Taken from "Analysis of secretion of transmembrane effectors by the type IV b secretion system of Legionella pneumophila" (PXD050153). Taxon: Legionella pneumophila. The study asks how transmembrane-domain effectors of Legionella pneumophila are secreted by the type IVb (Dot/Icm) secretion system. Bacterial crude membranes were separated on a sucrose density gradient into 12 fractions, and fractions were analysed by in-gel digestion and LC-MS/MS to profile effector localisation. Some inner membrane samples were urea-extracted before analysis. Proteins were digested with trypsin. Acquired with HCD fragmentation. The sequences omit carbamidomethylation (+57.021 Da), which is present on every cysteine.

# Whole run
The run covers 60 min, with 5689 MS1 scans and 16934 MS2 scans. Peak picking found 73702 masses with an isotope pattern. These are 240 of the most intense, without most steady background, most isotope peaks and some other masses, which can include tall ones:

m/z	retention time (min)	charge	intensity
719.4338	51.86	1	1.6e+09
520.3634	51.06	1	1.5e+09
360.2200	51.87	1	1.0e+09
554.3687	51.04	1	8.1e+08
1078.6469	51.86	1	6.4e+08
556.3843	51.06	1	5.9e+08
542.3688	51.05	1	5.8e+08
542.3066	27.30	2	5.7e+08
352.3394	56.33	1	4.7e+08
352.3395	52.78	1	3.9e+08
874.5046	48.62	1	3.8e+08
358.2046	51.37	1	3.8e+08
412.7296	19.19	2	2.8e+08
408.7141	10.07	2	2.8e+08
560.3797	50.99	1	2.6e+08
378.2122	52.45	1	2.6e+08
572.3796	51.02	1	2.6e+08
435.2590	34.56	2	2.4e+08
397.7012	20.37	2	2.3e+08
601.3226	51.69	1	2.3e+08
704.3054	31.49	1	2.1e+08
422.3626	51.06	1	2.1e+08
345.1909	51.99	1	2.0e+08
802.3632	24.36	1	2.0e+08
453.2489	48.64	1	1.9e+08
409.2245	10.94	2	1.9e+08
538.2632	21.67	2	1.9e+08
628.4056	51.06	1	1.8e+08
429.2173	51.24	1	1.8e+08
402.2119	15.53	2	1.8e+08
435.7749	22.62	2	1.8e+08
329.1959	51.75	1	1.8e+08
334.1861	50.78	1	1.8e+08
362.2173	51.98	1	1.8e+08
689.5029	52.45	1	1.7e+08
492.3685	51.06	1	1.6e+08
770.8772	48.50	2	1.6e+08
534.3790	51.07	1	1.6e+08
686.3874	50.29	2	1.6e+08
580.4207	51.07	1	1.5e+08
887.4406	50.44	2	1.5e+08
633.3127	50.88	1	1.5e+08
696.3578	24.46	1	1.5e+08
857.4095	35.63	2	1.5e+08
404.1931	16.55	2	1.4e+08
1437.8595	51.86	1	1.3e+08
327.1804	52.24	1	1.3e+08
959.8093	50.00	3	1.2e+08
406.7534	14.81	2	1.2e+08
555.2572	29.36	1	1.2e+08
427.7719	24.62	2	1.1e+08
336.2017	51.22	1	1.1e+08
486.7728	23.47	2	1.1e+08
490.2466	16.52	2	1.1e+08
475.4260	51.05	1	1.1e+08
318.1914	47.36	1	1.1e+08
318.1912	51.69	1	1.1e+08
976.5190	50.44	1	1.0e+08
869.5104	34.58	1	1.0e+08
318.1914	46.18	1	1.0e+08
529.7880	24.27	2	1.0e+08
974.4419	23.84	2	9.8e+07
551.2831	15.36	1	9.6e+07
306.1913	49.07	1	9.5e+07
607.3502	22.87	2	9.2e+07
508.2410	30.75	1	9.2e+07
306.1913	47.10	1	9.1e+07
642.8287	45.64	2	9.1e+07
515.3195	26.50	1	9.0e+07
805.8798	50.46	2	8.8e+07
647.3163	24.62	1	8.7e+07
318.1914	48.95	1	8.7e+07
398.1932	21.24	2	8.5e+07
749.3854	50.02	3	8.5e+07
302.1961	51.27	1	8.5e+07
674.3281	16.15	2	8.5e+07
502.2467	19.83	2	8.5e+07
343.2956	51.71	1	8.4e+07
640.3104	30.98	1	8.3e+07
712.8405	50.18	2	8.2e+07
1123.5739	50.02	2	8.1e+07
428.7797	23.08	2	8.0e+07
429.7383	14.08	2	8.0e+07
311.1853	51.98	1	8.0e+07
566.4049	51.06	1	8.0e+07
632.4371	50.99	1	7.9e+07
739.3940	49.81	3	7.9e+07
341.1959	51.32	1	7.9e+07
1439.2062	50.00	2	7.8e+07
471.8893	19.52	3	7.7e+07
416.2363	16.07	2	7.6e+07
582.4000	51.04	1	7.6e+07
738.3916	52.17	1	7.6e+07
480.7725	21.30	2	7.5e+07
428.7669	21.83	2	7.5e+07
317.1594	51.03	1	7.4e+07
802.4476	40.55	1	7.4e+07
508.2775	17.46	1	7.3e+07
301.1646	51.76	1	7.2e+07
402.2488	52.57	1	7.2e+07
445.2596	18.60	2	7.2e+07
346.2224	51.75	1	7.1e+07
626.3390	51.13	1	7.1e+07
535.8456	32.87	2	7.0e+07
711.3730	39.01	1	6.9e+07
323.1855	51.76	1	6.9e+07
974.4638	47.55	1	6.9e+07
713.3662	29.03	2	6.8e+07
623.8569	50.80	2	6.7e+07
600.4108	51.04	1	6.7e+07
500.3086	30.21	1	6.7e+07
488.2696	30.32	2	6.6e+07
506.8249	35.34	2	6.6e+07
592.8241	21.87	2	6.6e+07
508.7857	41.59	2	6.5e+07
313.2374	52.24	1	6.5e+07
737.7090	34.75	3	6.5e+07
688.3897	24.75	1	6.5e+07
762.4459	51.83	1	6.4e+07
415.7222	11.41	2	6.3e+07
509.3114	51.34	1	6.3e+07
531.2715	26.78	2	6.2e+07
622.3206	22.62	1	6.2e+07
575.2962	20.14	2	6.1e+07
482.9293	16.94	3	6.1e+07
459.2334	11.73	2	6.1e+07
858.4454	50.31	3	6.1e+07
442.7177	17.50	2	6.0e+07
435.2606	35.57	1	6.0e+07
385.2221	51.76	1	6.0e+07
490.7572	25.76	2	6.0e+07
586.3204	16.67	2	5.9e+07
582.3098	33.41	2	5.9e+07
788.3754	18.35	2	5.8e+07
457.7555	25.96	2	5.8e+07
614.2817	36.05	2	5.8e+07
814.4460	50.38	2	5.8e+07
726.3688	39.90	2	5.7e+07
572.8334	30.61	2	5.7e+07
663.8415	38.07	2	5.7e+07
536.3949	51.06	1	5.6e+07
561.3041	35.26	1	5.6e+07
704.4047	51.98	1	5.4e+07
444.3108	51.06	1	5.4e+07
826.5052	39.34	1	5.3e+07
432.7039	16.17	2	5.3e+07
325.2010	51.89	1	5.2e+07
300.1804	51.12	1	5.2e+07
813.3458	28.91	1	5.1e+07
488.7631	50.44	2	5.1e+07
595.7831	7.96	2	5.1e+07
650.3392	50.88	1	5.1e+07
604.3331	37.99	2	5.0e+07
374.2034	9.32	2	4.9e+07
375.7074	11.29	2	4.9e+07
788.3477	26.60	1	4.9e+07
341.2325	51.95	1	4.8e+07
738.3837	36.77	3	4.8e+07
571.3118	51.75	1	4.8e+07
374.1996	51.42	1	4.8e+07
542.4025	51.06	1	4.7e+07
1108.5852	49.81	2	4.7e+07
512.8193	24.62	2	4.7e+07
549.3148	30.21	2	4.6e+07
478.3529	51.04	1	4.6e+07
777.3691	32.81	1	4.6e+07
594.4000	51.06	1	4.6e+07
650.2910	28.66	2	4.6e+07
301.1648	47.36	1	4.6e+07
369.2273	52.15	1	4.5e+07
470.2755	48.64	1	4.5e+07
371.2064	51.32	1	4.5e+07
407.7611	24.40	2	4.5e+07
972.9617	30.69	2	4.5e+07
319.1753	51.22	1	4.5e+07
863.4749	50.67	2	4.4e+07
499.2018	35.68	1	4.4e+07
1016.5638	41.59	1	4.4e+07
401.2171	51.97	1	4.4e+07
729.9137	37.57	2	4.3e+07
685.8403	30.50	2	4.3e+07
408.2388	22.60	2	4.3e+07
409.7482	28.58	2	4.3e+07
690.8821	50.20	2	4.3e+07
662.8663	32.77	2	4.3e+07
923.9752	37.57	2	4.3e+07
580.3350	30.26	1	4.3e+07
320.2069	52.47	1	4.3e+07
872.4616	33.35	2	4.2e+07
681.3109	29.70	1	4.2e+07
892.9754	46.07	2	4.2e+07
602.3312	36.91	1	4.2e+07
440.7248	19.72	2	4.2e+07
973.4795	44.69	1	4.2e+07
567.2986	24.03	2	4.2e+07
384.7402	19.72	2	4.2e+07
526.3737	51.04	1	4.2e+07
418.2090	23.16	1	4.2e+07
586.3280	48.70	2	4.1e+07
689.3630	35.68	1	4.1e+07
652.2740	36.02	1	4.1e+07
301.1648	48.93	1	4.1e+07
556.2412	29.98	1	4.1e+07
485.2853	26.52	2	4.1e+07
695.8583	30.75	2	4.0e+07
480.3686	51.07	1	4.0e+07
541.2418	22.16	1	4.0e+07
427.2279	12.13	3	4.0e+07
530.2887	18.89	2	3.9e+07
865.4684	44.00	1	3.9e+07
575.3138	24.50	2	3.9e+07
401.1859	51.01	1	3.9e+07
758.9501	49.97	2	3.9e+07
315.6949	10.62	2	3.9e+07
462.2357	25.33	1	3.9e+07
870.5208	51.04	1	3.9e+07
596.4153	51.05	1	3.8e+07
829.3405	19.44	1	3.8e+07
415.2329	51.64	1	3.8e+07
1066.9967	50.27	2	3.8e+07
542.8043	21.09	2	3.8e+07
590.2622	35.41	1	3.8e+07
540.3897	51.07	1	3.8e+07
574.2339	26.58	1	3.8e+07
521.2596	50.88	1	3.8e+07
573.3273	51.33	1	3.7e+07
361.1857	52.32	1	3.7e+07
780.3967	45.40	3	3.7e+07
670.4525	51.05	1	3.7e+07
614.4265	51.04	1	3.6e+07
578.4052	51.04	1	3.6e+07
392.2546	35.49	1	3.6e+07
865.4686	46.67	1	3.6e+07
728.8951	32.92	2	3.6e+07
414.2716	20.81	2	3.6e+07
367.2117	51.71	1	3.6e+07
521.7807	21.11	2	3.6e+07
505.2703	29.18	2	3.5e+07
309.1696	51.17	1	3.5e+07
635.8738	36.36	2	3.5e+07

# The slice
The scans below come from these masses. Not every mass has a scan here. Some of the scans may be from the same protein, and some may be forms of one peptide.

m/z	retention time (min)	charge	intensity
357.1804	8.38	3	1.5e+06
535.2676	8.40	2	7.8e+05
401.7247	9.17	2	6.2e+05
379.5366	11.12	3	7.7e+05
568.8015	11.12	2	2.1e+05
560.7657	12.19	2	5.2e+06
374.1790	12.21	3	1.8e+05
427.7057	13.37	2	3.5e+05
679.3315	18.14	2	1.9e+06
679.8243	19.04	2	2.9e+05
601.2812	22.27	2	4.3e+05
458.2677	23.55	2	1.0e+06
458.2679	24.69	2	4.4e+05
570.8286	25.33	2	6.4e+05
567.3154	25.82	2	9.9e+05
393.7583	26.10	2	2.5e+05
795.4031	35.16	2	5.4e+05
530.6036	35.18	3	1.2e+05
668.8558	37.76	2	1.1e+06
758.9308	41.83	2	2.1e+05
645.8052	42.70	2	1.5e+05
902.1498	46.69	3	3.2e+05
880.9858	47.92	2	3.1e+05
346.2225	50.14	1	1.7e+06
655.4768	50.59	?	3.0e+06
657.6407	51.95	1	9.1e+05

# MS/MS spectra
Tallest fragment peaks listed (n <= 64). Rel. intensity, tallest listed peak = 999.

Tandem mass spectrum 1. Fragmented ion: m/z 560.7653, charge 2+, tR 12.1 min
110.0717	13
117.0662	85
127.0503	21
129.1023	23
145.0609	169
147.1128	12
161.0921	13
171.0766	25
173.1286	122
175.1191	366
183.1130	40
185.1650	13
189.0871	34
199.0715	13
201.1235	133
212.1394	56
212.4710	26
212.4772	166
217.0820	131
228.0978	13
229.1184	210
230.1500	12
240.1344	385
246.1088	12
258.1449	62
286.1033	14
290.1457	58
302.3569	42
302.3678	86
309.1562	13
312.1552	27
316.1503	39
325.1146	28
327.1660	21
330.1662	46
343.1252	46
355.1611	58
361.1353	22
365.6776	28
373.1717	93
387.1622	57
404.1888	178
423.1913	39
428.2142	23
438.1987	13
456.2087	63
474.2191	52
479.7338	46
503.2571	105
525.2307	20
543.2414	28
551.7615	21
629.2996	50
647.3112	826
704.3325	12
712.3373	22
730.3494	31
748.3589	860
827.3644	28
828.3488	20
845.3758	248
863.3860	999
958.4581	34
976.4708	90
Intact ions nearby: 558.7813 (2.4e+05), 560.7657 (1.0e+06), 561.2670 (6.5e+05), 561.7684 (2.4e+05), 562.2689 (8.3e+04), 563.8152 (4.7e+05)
Assigned peaks: 117.0662 is a2, 127.0503 is b2-H2O, 145.0609 is b2, 161.0921 is int(TS-CO), 171.0766 is int(TS-H2O), 173.1286 is int(SL-CO), 175.1191 is y1, 183.1130 is int(SL-H2O), 189.0871 is int(TS), 199.0715 is int(DT-H2O), 201.1235 is int(SL), 217.0820 is int(DT), 228.0978 is int(TSG-H2O), 229.1184 is int(LD), 230.1500 is a3, 240.1344 is b3-H2O, 246.1088 is int(TSG), 258.1449 is b3, 290.1457 is y2, 312.1552 is int(LDT-H2O), 316.1503 is int(SLD), 330.1662 is int(LDT), 355.1611 is b4-H2O, 361.1353 is int(DTSG), 365.6776 is y7-H2O^2, 373.1717 is b4, 387.1622 is y3-NH3, 404.1888 is y3, 423.1913 is y8-H2O^2, 456.2087 is b5-H2O, 474.2191 is b5, 479.7338 is y9-H2O^2, 503.2571 is y4, 543.2414 is b6-H2O, 551.7615 is precursor-H2O^2, 629.2996 is y6-H2O, 647.3112 is y6, 730.3494 is y7-H2O, 748.3589 is y7, 845.3758 is y8-H2O, 863.3860 is y8, 958.4581 is y9-H2O, 976.4708 is y9
Assignment: GSLDTSGVNDR
P(correct): 99%

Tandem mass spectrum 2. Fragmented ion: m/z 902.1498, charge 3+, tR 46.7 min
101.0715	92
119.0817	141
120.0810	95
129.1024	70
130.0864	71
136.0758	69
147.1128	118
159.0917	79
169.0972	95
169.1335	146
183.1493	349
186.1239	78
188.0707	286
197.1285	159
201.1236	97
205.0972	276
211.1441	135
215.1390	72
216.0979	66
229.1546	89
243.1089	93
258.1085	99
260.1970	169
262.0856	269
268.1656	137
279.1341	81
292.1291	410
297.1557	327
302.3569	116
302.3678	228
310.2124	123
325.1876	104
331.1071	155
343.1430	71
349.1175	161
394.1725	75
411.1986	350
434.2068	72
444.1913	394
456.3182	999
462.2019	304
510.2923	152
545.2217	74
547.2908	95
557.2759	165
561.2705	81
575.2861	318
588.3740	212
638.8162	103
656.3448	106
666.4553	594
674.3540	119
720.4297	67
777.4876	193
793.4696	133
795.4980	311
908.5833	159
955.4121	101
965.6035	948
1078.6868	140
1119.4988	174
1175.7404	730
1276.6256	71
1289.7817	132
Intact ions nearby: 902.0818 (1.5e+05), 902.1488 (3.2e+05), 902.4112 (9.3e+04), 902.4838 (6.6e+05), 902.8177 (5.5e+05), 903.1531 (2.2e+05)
Assigned peaks: 101.0715 is immonium Q, 129.1024 is y1-H2O, 130.0864 is y1-NH3, 147.1128 is y1, 169.0972 is int(PA), 169.1335 is int(PV-CO), 183.1493 is int(PI-CO), 197.1285 is int(PV), 201.1236 is int(SL), 211.1441 is int(PI), 216.0979 is int(NT), 243.1089 is int(QN), 260.1970 is y2, 262.0856 is b2, 268.1656 is int(PIG), 297.1557 is int(PAQ), 310.2124 is int(IPV), 325.1876 is int(NPI), 331.1071 is b3-H2O, 349.1175 is b3, 411.1986 is int(PAQN), 434.2068 is a4, 444.1913 is b4-H2O, 456.3182 is y4, 462.2019 is b4, 510.2923 is int(PIGIE), 547.2908 is a5, 557.2759 is b5-H2O, 575.2861 is b5, 588.3740 is y11^2, 656.3448 is b6-H2O, 666.4553 is y6, 674.3540 is b6, 777.4876 is y7-H2O, 793.4696 is y15^2, 795.4980 is y7, 908.5833 is y8, 965.6035 is y9, 1078.6868 is y10, 1119.4988 is b10, 1175.7404 is y11, 1289.7817 is y12
Assignment: TCSLIVDDNTPAQNPIGIEPIPVIK
P(correct): 99%

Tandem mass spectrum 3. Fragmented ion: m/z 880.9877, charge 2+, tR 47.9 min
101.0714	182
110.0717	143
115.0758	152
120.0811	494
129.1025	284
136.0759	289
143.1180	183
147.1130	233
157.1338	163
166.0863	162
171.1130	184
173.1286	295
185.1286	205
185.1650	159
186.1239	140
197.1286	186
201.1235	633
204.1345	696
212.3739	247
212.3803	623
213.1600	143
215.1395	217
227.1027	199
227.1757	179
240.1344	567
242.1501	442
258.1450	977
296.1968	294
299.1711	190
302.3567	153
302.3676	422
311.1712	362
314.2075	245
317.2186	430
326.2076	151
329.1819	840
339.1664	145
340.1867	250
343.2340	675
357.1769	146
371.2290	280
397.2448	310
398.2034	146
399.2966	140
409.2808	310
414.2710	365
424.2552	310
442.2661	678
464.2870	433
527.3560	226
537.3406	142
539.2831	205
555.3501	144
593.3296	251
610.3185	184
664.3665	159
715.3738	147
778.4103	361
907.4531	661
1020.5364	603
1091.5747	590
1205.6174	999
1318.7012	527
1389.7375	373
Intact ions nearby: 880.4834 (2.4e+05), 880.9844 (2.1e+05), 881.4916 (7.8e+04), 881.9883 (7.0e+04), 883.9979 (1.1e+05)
Assigned peaks: 120.0811 is immonium F, 129.1025 is y1-H2O, 143.1180 is int(GL-CO), 147.1130 is y1, 157.1338 is int(LA-CO), 171.1130 is int(GL), 173.1286 is a2, 185.1286 is int(LA), 186.1239 is y2-H2O, 201.1235 is b2, 204.1345 is y2, 240.1344 is b3-H2O, 242.1501 is int(GLA), 258.1450 is b3, 299.1711 is int(ALN), 317.2186 is y3, 329.1819 is int(SGLA), 339.1664 is int(IEN-H2O), 343.2340 is a4, 357.1769 is int(IEN), 371.2290 is b4, 414.2710 is a5, 424.2552 is b5-H2O, 442.2661 is b5, 464.2870 is y4, 527.3560 is a6, 537.3406 is b6-H2O, 555.3501 is b6, 593.3296 is y5, 664.3665 is y6, 778.4103 is y7, 907.4531 is y8, 1020.5364 is y9, 1091.5747 is y10, 1205.6174 is y11, 1318.7012 is y12, 1389.7375 is y13
Assignment: LSGLALNAIENAEFLGK via the M+1 peak
P(correct): 99%

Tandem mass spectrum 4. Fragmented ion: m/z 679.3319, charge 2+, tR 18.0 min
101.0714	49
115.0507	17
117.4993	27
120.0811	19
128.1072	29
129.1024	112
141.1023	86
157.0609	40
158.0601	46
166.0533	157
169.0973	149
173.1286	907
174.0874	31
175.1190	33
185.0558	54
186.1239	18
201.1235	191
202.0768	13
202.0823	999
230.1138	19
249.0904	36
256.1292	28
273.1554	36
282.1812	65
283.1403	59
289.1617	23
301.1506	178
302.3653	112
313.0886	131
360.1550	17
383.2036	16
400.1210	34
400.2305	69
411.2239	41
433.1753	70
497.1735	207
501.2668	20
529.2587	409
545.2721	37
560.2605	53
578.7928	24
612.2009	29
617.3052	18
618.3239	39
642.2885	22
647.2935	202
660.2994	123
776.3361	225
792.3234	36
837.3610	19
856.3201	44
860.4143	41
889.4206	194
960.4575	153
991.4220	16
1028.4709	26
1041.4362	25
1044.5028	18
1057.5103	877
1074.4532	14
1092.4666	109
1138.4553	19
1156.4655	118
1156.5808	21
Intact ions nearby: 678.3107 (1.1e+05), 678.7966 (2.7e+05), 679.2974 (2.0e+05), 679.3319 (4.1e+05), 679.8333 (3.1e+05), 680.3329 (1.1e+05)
Assigned peaks: 101.0714 is immonium Q, 141.1023 is int(PA-CO), 169.0973 is int(PA), 174.0874 is a2, 175.1190 is y1, 185.0558 is b2-NH3, 202.0823 is b2, 273.1554 is a3, 282.1812 is int(PAL), 283.1403 is b3-H2O, 301.1506 is b3, 383.2036 is y3-NH3, 400.2305 is y3, 411.2239 is int(PALE), 529.2587 is y9^2, 560.2605 is y4, 578.7928 is y10^2, 647.2935 is y5, 776.3361 is y6, 889.4206 is y7, 960.4575 is y8, 1057.5103 is y9, 1156.5808 is y10
Assignment: SNVPALESCPQR
P(correct): 99%

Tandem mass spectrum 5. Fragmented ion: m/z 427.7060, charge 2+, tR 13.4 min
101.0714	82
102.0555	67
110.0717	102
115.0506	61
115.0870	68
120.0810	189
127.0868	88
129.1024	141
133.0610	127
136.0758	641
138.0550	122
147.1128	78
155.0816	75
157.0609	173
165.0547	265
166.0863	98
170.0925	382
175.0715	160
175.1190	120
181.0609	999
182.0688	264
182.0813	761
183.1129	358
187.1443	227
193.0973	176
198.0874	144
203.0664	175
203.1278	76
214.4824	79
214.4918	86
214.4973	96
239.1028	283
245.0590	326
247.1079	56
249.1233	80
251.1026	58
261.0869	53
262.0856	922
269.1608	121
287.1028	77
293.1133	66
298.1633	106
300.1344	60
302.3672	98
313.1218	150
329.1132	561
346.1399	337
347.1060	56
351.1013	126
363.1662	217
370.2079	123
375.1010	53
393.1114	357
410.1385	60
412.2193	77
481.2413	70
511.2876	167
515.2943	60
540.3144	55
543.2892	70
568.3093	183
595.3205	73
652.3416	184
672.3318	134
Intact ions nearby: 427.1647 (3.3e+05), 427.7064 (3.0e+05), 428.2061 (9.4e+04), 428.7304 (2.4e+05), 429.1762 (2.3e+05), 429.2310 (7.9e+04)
Assigned peaks: 101.0714 is immonium Q, 110.0717 is immonium H, 175.0715 is a2, 203.0664 is b2, 269.1608 is y2, 298.1633 is y5^2, 370.2079 is y3, 481.2413 is y4-NH3, 595.3205 is y5, 652.3416 is y6
Assignment: SDGPQTHL
P(correct): 60%
Could also be: anything else - 40%

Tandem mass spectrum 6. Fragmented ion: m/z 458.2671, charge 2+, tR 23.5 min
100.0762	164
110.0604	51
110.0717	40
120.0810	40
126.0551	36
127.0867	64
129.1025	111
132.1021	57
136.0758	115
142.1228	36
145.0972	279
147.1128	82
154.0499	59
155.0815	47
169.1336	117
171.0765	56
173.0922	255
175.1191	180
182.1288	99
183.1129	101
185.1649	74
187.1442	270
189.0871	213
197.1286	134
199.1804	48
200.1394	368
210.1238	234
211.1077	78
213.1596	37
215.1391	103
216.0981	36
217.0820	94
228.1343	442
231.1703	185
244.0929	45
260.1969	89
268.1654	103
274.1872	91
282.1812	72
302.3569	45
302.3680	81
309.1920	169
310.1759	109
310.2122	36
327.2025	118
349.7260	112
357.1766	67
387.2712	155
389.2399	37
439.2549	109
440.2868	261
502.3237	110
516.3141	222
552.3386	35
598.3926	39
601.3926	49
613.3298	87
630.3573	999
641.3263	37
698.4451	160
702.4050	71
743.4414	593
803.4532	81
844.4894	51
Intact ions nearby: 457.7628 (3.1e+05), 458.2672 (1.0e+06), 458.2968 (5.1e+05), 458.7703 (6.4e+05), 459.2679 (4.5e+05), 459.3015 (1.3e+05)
Assigned peaks: 145.0972 is a2, 155.0815 is b2-H2O, 173.0922 is b2, 175.1191 is y1, 268.1654 is b3-H2O, 274.1872 is y2, 357.1766 is int(INQ(deam)), 387.2712 is y3, 516.3141 is y4, 613.3298 is y5-NH3, 630.3573 is y5, 743.4414 is y6, 844.4894 is y7
Assignment: ATINQ(deam)LVR
P(correct): 99%

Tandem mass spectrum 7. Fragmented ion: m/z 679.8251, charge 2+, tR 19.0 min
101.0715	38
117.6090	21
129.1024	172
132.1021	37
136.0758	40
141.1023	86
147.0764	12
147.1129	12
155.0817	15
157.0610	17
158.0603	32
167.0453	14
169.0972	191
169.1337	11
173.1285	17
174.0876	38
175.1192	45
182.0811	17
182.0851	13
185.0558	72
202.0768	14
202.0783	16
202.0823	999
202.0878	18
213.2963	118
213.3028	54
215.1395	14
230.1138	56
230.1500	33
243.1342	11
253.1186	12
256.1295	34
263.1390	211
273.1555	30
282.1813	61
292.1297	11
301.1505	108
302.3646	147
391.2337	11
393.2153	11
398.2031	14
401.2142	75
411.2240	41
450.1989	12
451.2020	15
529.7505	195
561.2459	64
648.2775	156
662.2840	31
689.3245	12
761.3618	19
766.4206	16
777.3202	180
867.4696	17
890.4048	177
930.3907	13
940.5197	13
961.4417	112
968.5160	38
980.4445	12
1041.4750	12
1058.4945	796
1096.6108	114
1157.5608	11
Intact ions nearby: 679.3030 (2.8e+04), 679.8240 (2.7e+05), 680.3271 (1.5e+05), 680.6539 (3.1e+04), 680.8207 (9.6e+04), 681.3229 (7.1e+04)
Against scan 4, the neutral mass is about 0.99 Da heavier. The peaks in common include that scan's b2, b3 and y1. Shifted by that mass: that scan's y3 to 401.2142, y4 to 561.2459, y5 to 648.2775, y6 to 777.3202, y7 to 890.4048.
Assigned peaks: 141.1023 is int(PA-CO), 169.0972 is int(PA), 174.0876 is a2, 175.1192 is y1, 185.0558 is b2-NH3, 202.0823 is b2, 215.1395 is int(LE-CO), 243.1342 is int(LE), 273.1555 is a3, 282.1813 is int(PAL), 301.1505 is b3, 398.2031 is b4, 401.2142 is y3, 411.2240 is int(PALE), 529.7505 is y9^2, 561.2459 is y4, 648.2775 is y5, 777.3202 is y6, 890.4048 is y7, 961.4417 is y8, 1041.4750 is y9-NH3, 1058.4945 is y9, 1157.5608 is y10
Assignment: SNVPALESCPQ(deam)R
P(correct): 98%

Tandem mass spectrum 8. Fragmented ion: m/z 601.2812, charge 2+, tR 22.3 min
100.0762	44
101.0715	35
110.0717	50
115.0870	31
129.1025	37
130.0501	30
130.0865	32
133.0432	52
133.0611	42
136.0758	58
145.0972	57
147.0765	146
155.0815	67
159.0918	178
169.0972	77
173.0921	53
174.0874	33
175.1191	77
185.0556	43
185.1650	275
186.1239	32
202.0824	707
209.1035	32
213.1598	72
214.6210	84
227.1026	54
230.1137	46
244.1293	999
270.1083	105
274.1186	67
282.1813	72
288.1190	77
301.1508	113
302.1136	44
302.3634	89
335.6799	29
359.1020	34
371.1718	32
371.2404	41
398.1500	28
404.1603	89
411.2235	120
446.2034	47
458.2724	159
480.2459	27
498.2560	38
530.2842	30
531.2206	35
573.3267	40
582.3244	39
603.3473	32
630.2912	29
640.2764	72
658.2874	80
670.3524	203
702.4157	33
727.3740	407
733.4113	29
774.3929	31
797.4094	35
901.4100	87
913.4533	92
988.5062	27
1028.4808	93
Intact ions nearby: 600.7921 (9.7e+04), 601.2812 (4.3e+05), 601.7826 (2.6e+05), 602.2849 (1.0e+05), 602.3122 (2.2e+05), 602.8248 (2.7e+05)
Compared with scan 4, this peptide measures about 156.10 Da lighter. The peaks in common include that scan's b2 and b3. Moved by the same mass: scan 4's y3 to 244.1293 (y2 here), y4 to 404.1603 (y3 here), y9 to 901.4100 (y8 here).
Assigned peaks: 101.0715 is immonium Q, 130.0501 is y1-NH3, 133.0432 is immonium C(cam), 147.0765 is y1, 174.0874 is a2, 185.0556 is b2-NH3, 202.0824 is b2, 227.1026 is y2-NH3, 244.1293 is y2, 282.1813 is int(PAL), 301.1508 is b3, 404.1603 is y3, 411.2235 is int(PALE), 498.2560 is int(PALES), 582.3244 is b6, 658.2874 is int(PALESC), 901.4100 is y8
Assignment: SNVPALESCPQ
P(correct): 99%

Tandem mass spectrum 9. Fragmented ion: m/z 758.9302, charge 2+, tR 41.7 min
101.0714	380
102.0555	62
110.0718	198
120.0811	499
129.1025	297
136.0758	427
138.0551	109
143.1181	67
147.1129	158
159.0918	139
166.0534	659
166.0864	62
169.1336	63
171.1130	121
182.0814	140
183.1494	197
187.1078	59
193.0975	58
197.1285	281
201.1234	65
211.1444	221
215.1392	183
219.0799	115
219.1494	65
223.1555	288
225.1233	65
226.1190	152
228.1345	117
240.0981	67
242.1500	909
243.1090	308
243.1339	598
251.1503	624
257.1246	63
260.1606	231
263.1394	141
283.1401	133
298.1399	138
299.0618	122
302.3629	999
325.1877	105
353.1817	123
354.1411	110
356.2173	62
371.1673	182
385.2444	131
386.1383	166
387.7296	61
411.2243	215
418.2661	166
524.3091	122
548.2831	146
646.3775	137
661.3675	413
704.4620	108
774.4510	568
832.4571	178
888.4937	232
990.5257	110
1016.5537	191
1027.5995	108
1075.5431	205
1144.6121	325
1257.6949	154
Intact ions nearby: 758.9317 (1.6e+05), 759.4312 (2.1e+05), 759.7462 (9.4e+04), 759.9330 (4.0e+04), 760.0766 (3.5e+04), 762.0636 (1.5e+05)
Assigned peaks: 101.0714 is immonium Q, 102.0555 is immonium E, 110.0718 is immonium H, 223.1555 is a2, 242.1500 is y2-H2O, 243.1339 is y2-NH3, 251.1503 is b2, 260.1606 is y2, 298.1399 is int(PAE), 356.2173 is y3-NH3, 371.1673 is int(NQQ), 387.7296 is b7^2, 411.2243 is int(LPAE), 524.3091 is int(PAELI), 548.2831 is b5, 661.3675 is b6, 774.4510 is b7, 888.4937 is b8, 1016.5537 is b9, 1144.6121 is b10, 1257.6949 is b11
Assignment: HLPAELINQQLQL
P(correct): 99%

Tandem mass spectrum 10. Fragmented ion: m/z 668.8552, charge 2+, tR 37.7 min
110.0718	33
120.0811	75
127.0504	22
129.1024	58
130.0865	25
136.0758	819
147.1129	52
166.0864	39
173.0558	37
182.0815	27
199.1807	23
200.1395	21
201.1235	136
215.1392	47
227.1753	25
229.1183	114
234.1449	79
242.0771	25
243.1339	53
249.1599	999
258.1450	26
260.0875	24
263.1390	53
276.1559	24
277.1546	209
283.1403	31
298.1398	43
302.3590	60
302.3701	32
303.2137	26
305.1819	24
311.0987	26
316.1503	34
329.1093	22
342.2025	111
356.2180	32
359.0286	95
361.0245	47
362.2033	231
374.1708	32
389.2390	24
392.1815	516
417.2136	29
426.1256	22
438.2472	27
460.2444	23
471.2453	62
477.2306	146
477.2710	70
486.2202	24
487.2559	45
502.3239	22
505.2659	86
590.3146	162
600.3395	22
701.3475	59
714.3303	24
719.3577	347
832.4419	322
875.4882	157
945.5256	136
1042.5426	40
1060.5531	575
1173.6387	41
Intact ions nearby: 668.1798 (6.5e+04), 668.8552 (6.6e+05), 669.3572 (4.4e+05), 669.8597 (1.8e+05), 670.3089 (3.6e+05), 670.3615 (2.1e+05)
Assigned peaks: 129.1024 is y1-H2O, 130.0865 is y1-NH3, 136.0758 is immonium Y, 147.1129 is y1, 173.0558 is int(DG), 199.1807 is int(LI-CO), 201.1235 is int(ID-CO), 215.1392 is int(IE-CO), 227.1753 is int(LI), 229.1183 is int(ID), 234.1449 is y2, 243.1339 is int(IE), 249.1599 is a2, 277.1546 is b2, 305.1819 is y3, 342.2025 is int(IDL), 356.2180 is int(LIE), 362.2033 is y4, 374.1708 is b3-H2O, 392.1815 is b3, 471.2453 is int(DLIE), 477.2306 is y5, 477.2710 is a4, 487.2559 is b4-H2O, 505.2659 is b4, 590.3146 is y6, 600.3395 is b5-H2O, 701.3475 is y7-H2O, 719.3577 is y7, 832.4419 is y8, 945.5256 is y9, 1042.5426 is y10-H2O, 1060.5531 is y10, 1173.6387 is y11
Assignment: YIDLIEIDGASK
P(correct): 99%

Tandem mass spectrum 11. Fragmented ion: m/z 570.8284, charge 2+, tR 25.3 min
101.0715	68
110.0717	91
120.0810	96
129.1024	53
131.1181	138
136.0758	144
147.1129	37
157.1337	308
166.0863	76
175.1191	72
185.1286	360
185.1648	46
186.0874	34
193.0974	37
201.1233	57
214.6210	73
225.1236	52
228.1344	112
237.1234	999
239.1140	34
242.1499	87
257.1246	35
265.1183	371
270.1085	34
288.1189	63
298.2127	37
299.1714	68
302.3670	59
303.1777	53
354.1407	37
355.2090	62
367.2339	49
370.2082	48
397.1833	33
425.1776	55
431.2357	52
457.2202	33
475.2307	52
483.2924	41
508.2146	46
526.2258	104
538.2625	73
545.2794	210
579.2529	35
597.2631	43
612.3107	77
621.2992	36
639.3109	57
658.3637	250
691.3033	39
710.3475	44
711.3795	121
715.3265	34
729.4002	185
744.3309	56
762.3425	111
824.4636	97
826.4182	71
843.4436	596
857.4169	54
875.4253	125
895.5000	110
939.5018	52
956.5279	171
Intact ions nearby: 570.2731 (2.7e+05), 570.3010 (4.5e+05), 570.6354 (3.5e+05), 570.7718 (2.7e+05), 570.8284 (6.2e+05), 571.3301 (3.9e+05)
Assigned peaks: 101.0715 is immonium Q, 157.1337 is a2, 175.1191 is y1, 185.1286 is b2, 298.2127 is b3, 299.1714 is int(INA), 303.1777 is y2, 431.2357 is y3, 483.2924 is b5, 545.2794 is y4, 658.3637 is y5, 729.4002 is y6, 826.4182 is y7-NH3, 843.4436 is y7, 939.5018 is y8-NH3, 956.5279 is y8
Assignment: ALINALNQQR
P(correct): 99%

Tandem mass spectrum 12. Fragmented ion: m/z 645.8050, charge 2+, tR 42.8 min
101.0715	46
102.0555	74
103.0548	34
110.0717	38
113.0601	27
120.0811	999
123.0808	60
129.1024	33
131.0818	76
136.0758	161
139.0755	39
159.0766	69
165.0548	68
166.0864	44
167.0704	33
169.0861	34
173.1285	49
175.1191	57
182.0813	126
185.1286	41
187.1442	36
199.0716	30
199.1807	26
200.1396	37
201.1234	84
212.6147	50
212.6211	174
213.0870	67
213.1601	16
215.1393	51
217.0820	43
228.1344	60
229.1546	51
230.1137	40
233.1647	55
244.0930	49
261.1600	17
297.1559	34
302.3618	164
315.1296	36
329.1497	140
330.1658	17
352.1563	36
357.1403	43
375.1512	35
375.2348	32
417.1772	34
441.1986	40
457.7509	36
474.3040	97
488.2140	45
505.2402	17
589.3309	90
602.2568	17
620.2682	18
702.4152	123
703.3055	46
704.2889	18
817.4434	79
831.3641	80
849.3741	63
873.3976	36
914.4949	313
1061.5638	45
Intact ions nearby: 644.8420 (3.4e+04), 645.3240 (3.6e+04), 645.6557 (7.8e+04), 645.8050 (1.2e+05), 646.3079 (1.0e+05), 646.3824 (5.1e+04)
Assigned peaks: 101.0715 is a1, 120.0811 is immonium F, 136.0758 is immonium Y, 182.0813 is y1, 230.1137 is int(SAA), 329.1497 is y2, 417.1772 is b4-NH3, 488.2140 is b5-NH3, 505.2402 is b5, 602.2568 is b6-H2O, 620.2682 is b6, 703.3055 is b7-H2O, 704.2889 is b7-NH3, 831.3641 is b8-H2O, 849.3741 is b8
Assignment: QFSAADTQLFY
P(correct): 99%

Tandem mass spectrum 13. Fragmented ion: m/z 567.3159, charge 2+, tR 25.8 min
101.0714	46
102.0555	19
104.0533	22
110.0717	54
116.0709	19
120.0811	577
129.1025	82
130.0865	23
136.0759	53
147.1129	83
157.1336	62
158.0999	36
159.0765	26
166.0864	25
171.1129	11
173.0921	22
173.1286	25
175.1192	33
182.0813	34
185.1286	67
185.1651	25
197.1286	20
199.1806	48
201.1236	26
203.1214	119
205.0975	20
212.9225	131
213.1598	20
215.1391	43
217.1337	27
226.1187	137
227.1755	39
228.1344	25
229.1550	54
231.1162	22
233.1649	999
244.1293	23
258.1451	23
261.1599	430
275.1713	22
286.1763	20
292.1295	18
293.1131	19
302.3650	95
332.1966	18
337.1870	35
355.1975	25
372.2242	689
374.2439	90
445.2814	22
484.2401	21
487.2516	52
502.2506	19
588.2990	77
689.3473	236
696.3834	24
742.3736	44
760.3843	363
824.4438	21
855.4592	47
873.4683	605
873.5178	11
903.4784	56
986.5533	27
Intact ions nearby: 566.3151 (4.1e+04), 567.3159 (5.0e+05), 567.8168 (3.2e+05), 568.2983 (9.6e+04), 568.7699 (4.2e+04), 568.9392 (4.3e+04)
Assigned peaks: 101.0714 is immonium Q, 120.0811 is immonium F, 129.1025 is y1-H2O, 130.0865 is y1-NH3, 147.1129 is y1, 157.1336 is int(LA-CO), 173.0921 is int(AT), 185.1286 is int(LA), 199.1806 is int(IL-CO), 226.1187 is int(PQ), 227.1755 is int(IL), 233.1649 is a2, 258.1451 is y2-NH3, 261.1599 is b2, 275.1713 is y2, 286.1763 is int(LAT), 355.1975 is y3-NH3, 372.2242 is y3, 374.2439 is b3, 445.2814 is b4, 487.2516 is y4, 588.2990 is y5, 689.3473 is y6, 742.3736 is y7-H2O, 760.3843 is y7, 855.4592 is y8-H2O, 873.4683 is y8, 986.5533 is y9
Assignment: FILATTDPQK
P(correct): 99%

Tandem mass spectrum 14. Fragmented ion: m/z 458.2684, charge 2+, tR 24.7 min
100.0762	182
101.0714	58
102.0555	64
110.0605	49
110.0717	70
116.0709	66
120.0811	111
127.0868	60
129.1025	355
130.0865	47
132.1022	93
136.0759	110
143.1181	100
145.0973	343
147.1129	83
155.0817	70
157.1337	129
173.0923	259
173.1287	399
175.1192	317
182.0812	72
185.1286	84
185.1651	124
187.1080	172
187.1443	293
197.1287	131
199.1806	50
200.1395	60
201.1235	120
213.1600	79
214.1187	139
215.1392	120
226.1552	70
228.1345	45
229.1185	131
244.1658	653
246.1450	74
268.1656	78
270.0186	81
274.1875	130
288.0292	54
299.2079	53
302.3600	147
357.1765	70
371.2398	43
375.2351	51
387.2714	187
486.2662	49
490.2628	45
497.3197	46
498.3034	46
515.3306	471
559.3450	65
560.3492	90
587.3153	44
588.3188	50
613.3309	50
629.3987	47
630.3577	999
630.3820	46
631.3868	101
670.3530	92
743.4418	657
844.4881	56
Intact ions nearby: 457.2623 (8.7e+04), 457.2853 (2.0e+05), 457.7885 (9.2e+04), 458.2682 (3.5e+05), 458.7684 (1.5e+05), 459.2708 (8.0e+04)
The same precursor as scan 6. A modification may sit on another residue here, which would move the fragments between the two sites. Recurring here: scan 6's b2, y1, y2, y3, y5, y6 and y7.
Assigned peaks: 101.0714 is immonium Q, 145.0973 is a2, 155.0817 is b2-H2O, 173.0923 is b2, 175.1192 is y1, 268.1656 is b3-H2O, 274.1875 is y2, 357.1765 is int(IN(deam)Q), 387.2714 is y3, 497.3197 is y4-H2O, 498.3034 is y4-NH3, 515.3306 is y4, 613.3309 is y5-NH3, 630.3577 is y5, 743.4418 is y6, 844.4881 is y7
Assignment: ATIN(deam)QLVR
P(correct): 99%

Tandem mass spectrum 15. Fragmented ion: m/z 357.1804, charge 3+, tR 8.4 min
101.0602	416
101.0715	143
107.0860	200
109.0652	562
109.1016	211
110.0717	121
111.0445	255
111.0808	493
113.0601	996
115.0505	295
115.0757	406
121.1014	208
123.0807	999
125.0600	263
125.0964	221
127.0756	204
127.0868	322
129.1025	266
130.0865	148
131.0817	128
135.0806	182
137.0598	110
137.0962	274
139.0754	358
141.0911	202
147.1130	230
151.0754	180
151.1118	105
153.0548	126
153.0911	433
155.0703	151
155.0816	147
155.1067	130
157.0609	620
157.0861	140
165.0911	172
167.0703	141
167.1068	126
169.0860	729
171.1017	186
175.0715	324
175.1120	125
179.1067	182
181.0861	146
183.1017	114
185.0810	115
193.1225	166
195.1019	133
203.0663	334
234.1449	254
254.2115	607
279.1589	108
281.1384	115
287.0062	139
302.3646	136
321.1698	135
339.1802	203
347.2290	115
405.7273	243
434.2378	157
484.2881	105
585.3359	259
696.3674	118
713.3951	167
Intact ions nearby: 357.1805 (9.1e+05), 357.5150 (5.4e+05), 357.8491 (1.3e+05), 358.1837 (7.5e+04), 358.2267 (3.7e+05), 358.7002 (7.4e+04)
Assigned peaks: 101.0715 is immonium Q, 110.0717 is immonium H, 129.1025 is y1-H2O, 130.0865 is y1-NH3, 147.1130 is y1, 175.0715 is a2, 203.0663 is b2, 234.1449 is y2, 347.2290 is y3, 405.7273 is y7^2, 434.2378 is y8^2, 484.2881 is y4, 585.3359 is y5, 696.3674 is y6-NH3, 713.3951 is y6
Assignment: SDGPQTHLSK
P(correct): 99%

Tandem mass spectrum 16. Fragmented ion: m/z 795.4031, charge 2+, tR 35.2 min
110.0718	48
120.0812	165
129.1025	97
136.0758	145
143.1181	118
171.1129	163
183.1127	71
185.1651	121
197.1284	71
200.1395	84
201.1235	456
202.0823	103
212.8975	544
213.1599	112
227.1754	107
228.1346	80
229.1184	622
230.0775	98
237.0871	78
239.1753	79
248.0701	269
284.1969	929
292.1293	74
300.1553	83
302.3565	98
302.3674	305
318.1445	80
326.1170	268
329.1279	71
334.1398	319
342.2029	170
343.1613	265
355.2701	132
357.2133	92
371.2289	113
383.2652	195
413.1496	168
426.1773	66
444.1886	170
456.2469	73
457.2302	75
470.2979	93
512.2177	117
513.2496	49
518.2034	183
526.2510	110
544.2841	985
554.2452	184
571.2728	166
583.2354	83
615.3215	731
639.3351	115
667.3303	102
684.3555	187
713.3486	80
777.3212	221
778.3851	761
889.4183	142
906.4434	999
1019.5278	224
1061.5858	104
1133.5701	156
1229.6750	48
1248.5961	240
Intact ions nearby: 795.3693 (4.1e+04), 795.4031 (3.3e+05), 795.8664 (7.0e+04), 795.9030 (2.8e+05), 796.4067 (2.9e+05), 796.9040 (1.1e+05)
Assigned peaks: 136.0758 is immonium Y, 200.1395 is int(NI-CO), 201.1235 is a2, 202.0823 is int(DN-CO), 227.1754 is int(LL), 228.1346 is int(NI), 229.1184 is b2, 230.0775 is int(DN), 292.1293 is int(QY), 342.2029 is b3, 343.1613 is int(LDN), 456.2469 is int(LLDN), 457.2302 is b4, 544.2841 is y5, 554.2452 is b5-NH3, 571.2728 is b5, 615.3215 is y6, 667.3303 is b6-NH3, 684.3555 is b6, 778.3851 is y7, 889.4183 is y8-NH3, 906.4434 is y8, 1019.5278 is y9, 1133.5701 is y10, 1248.5961 is y11
Assignment: DLLDNIQYAPTNGR
P(correct): 99%

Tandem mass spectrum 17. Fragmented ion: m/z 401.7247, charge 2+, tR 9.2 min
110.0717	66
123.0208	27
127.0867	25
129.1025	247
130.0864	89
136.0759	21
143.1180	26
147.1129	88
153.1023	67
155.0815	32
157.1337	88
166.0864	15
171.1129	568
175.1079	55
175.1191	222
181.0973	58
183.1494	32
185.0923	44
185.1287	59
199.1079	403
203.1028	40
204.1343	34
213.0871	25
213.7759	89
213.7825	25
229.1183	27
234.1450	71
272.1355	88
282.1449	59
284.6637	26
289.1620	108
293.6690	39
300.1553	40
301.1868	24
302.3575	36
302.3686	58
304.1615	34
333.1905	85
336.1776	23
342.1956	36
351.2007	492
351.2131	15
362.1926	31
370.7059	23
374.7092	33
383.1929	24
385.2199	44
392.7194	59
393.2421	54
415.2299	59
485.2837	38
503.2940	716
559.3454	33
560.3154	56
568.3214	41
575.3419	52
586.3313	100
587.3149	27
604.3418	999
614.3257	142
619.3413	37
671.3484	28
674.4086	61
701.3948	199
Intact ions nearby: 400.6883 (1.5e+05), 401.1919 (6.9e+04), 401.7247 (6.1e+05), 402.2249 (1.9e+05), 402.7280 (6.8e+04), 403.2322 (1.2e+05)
Assigned peaks: 171.1129 is a2, 175.1079 is int(TT-CO), 175.1191 is y1, 181.0973 is b2-H2O, 185.0923 is int(TT-H2O), 199.1079 is b2, 203.1028 is int(TT), 272.1355 is y2-NH3, 282.1449 is b3-H2O, 289.1620 is y2, 293.6690 is y5-H2O^2, 300.1553 is b3, 342.1956 is y6-H2O^2, 351.2007 is y6^2, 383.1929 is b4-H2O, 385.2199 is y3-NH3, 392.7194 is precursor-H2O^2, 485.2837 is y4-H2O, 503.2940 is y4, 586.3313 is y5-H2O, 587.3149 is y5-NH3, 604.3418 is y5, 701.3948 is y6
Assignment: TPTTINR
P(correct): 98%

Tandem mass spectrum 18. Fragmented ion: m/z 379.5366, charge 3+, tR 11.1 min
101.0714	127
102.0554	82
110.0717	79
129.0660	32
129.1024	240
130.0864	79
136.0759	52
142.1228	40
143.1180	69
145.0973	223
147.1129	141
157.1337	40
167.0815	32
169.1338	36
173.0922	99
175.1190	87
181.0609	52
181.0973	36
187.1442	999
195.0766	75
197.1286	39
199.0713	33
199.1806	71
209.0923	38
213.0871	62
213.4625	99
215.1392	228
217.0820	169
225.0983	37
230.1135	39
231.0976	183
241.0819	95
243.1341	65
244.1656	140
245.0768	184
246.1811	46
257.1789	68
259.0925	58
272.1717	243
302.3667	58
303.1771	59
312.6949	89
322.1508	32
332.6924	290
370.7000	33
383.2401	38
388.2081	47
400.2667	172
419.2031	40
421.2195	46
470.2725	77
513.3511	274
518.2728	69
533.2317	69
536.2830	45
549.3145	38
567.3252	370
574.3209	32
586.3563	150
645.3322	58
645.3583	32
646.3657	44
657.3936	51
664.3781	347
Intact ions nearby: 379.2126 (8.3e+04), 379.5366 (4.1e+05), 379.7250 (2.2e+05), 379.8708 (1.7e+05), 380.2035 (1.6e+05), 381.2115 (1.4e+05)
Assigned peaks: 102.0554 is immonium E, 110.0717 is immonium H, 129.1024 is y1-H2O, 130.0864 is y1-NH3, 147.1129 is y1, 187.1442 is a2, 197.1286 is b2-H2O, 215.1392 is b2, 225.0983 is int(SH), 231.0976 is int(EE-CO), 241.0819 is int(EE-H2O), 243.1341 is int(LE), 246.1811 is y2, 259.0925 is int(EE), 322.1508 is int(PSH), 332.6924 is y6^2, 383.2401 is y3, 388.2081 is y7-H2O^2, 419.2031 is int(PPSH), 421.2195 is int(PSHV), 470.2725 is y4, 518.2728 is y9^2, 549.3145 is y5-H2O, 567.3252 is y5, 646.3657 is y6-H2O, 664.3781 is y6
Assignment: TLEEPPSHVK
P(correct): 99%

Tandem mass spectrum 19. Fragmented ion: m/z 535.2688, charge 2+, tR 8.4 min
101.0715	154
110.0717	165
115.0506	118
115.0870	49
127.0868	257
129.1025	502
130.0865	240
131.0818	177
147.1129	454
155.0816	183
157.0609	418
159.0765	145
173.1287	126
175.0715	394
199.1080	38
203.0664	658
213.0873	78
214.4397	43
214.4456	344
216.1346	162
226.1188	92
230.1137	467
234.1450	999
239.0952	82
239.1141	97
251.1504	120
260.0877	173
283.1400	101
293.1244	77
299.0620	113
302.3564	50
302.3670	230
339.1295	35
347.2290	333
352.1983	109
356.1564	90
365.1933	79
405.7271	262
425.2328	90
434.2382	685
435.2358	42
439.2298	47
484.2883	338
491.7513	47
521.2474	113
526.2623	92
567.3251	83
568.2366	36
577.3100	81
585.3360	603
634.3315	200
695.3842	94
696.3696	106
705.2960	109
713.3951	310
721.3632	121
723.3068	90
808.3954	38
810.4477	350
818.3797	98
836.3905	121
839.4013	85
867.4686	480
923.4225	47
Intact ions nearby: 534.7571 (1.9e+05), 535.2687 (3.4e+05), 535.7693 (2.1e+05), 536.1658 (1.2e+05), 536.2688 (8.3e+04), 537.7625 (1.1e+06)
Same neutral mass as scan 15, at another charge and at about the same time. Recurring here: that scan's y1, y2, y3, y4, y5, y6, y7^2 and y8^2.
Assigned peaks: 101.0715 is immonium Q, 110.0717 is immonium H, 127.0868 is int(GP-CO), 129.1025 is y1-H2O, 130.0865 is y1-NH3, 147.1129 is y1, 155.0816 is int(GP), 175.0715 is a2, 203.0664 is b2, 216.1346 is y2-H2O, 226.1188 is int(PQ), 230.1137 is int(QT), 234.1450 is y2, 239.1141 is int(TH), 251.1504 is int(HL), 260.0877 is b3, 283.1400 is int(GPQ), 339.1295 is b4-H2O, 347.2290 is y3, 352.1983 is int(THL), 405.7271 is y7^2, 425.2328 is y8-H2O^2, 434.2382 is y8^2, 439.2298 is int(THLS), 484.2883 is y4, 491.7513 is y9^2, 526.2623 is precursor-H2O^2, 567.3251 is y5-H2O, 568.2366 is b6-H2O, 577.3100 is int(PQTHL), 585.3360 is y5, 695.3842 is y6-H2O, 696.3696 is y6-NH3, 705.2960 is b7-H2O, 713.3951 is y6, 723.3068 is b7, 808.3954 is a8, 810.4477 is y7, 818.3797 is b8-H2O, 836.3905 is b8, 867.4686 is y8, 923.4225 is b9
Assignment: SDGPQTHLSK
P(correct): 99%

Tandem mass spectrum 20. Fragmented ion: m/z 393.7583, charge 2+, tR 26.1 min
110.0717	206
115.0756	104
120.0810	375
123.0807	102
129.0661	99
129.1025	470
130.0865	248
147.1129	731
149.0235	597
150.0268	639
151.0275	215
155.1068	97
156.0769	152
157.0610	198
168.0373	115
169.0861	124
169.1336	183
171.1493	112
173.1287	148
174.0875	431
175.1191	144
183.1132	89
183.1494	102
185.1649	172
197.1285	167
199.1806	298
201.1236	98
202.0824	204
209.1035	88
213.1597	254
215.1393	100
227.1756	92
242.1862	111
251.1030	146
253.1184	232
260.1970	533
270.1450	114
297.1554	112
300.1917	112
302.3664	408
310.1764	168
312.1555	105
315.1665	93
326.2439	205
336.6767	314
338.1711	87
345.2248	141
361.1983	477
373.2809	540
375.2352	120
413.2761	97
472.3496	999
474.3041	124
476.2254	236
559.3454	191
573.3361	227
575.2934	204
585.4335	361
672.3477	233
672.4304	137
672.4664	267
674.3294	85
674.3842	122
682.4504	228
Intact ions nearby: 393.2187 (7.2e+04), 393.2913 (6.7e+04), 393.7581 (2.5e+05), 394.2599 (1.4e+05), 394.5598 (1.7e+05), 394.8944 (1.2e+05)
Assigned peaks: 129.1025 is y1-H2O, 130.0865 is y1-NH3, 147.1129 is y1, 174.0875 is a2, 202.0824 is b2, 242.1862 is y2-H2O, 260.1970 is y2, 297.1554 is b3-H2O, 300.1917 is int(SIV), 315.1665 is b3, 326.2439 is int(IVL), 373.2809 is y3, 413.2761 is int(SIVL), 472.3496 is y4, 585.4335 is y5, 672.4664 is y6
Assignment: NSIVLLK
P(correct): 99%

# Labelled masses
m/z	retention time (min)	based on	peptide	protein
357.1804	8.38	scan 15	SDGPQTHLSK	mraY
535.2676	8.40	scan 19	SDGPQTHLSK	mraY
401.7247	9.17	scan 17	TPTTINR	dnaZX
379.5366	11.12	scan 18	TLEEPPSHVK	dnaZX
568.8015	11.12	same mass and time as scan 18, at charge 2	TLEEPPSHVK	dnaZX
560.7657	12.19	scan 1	GSLDTSGVNDR	rpsL
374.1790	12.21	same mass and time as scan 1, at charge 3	GSLDTSGVNDR	rpsL
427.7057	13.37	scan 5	SDGPQTHL (uncertain)	mraY, if the peptide is right
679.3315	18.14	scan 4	SNVPALESCPQR	rpsL
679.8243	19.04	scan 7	SNVPALESCPQ(deam)R	rpsL
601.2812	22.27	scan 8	SNVPALESCPQ	rpsL
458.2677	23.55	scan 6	ATINQ(deam)LVR	rpsL
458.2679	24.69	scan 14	ATIN(deam)QLVR	rpsL
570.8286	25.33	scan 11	ALINALNQQR	dnaZX
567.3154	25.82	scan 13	FILATTDPQK	dnaZX
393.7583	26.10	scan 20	NSIVLLK	dnaZX
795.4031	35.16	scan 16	DLLDNIQYAPTNGR	dnaZX
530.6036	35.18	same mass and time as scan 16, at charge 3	DLLDNIQYAPTNGR	dnaZX
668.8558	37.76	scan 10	YIDLIEIDGASK	dnaZX
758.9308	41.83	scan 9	HLPAELINQQLQL	dnaZX
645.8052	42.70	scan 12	QFSAADTQLFY	dnaZX
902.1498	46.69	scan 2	TCSLIVDDNTPAQNPIGIEPIPVIK	dnaZX
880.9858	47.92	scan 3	LSGLALNAIENAEFLGK via the M+1 peak	dnaZX
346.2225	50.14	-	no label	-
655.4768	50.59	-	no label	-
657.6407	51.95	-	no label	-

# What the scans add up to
- Scans 1, 4, 6, 7, 8 and 14: 4 peptides of Small ribosomal subunit protein uS12 (rpsL, Q5ZYP8). These scans cover residues 2-9, 19-30 and 100-110 of its 126 residues.
- Scans 2, 3, 9, 10, 11, 12, 13, 16, 17, 18 and 20: 11 peptides of DNA polymerase III subunit gamma/tau (dnaZX, Q5ZRX2). These scans cover residues 27-36, 87-98, 106-119, 142-161, 177-189, 317-327, 376-400, 441-457, 475-481 and 547-553 of its 556 residues.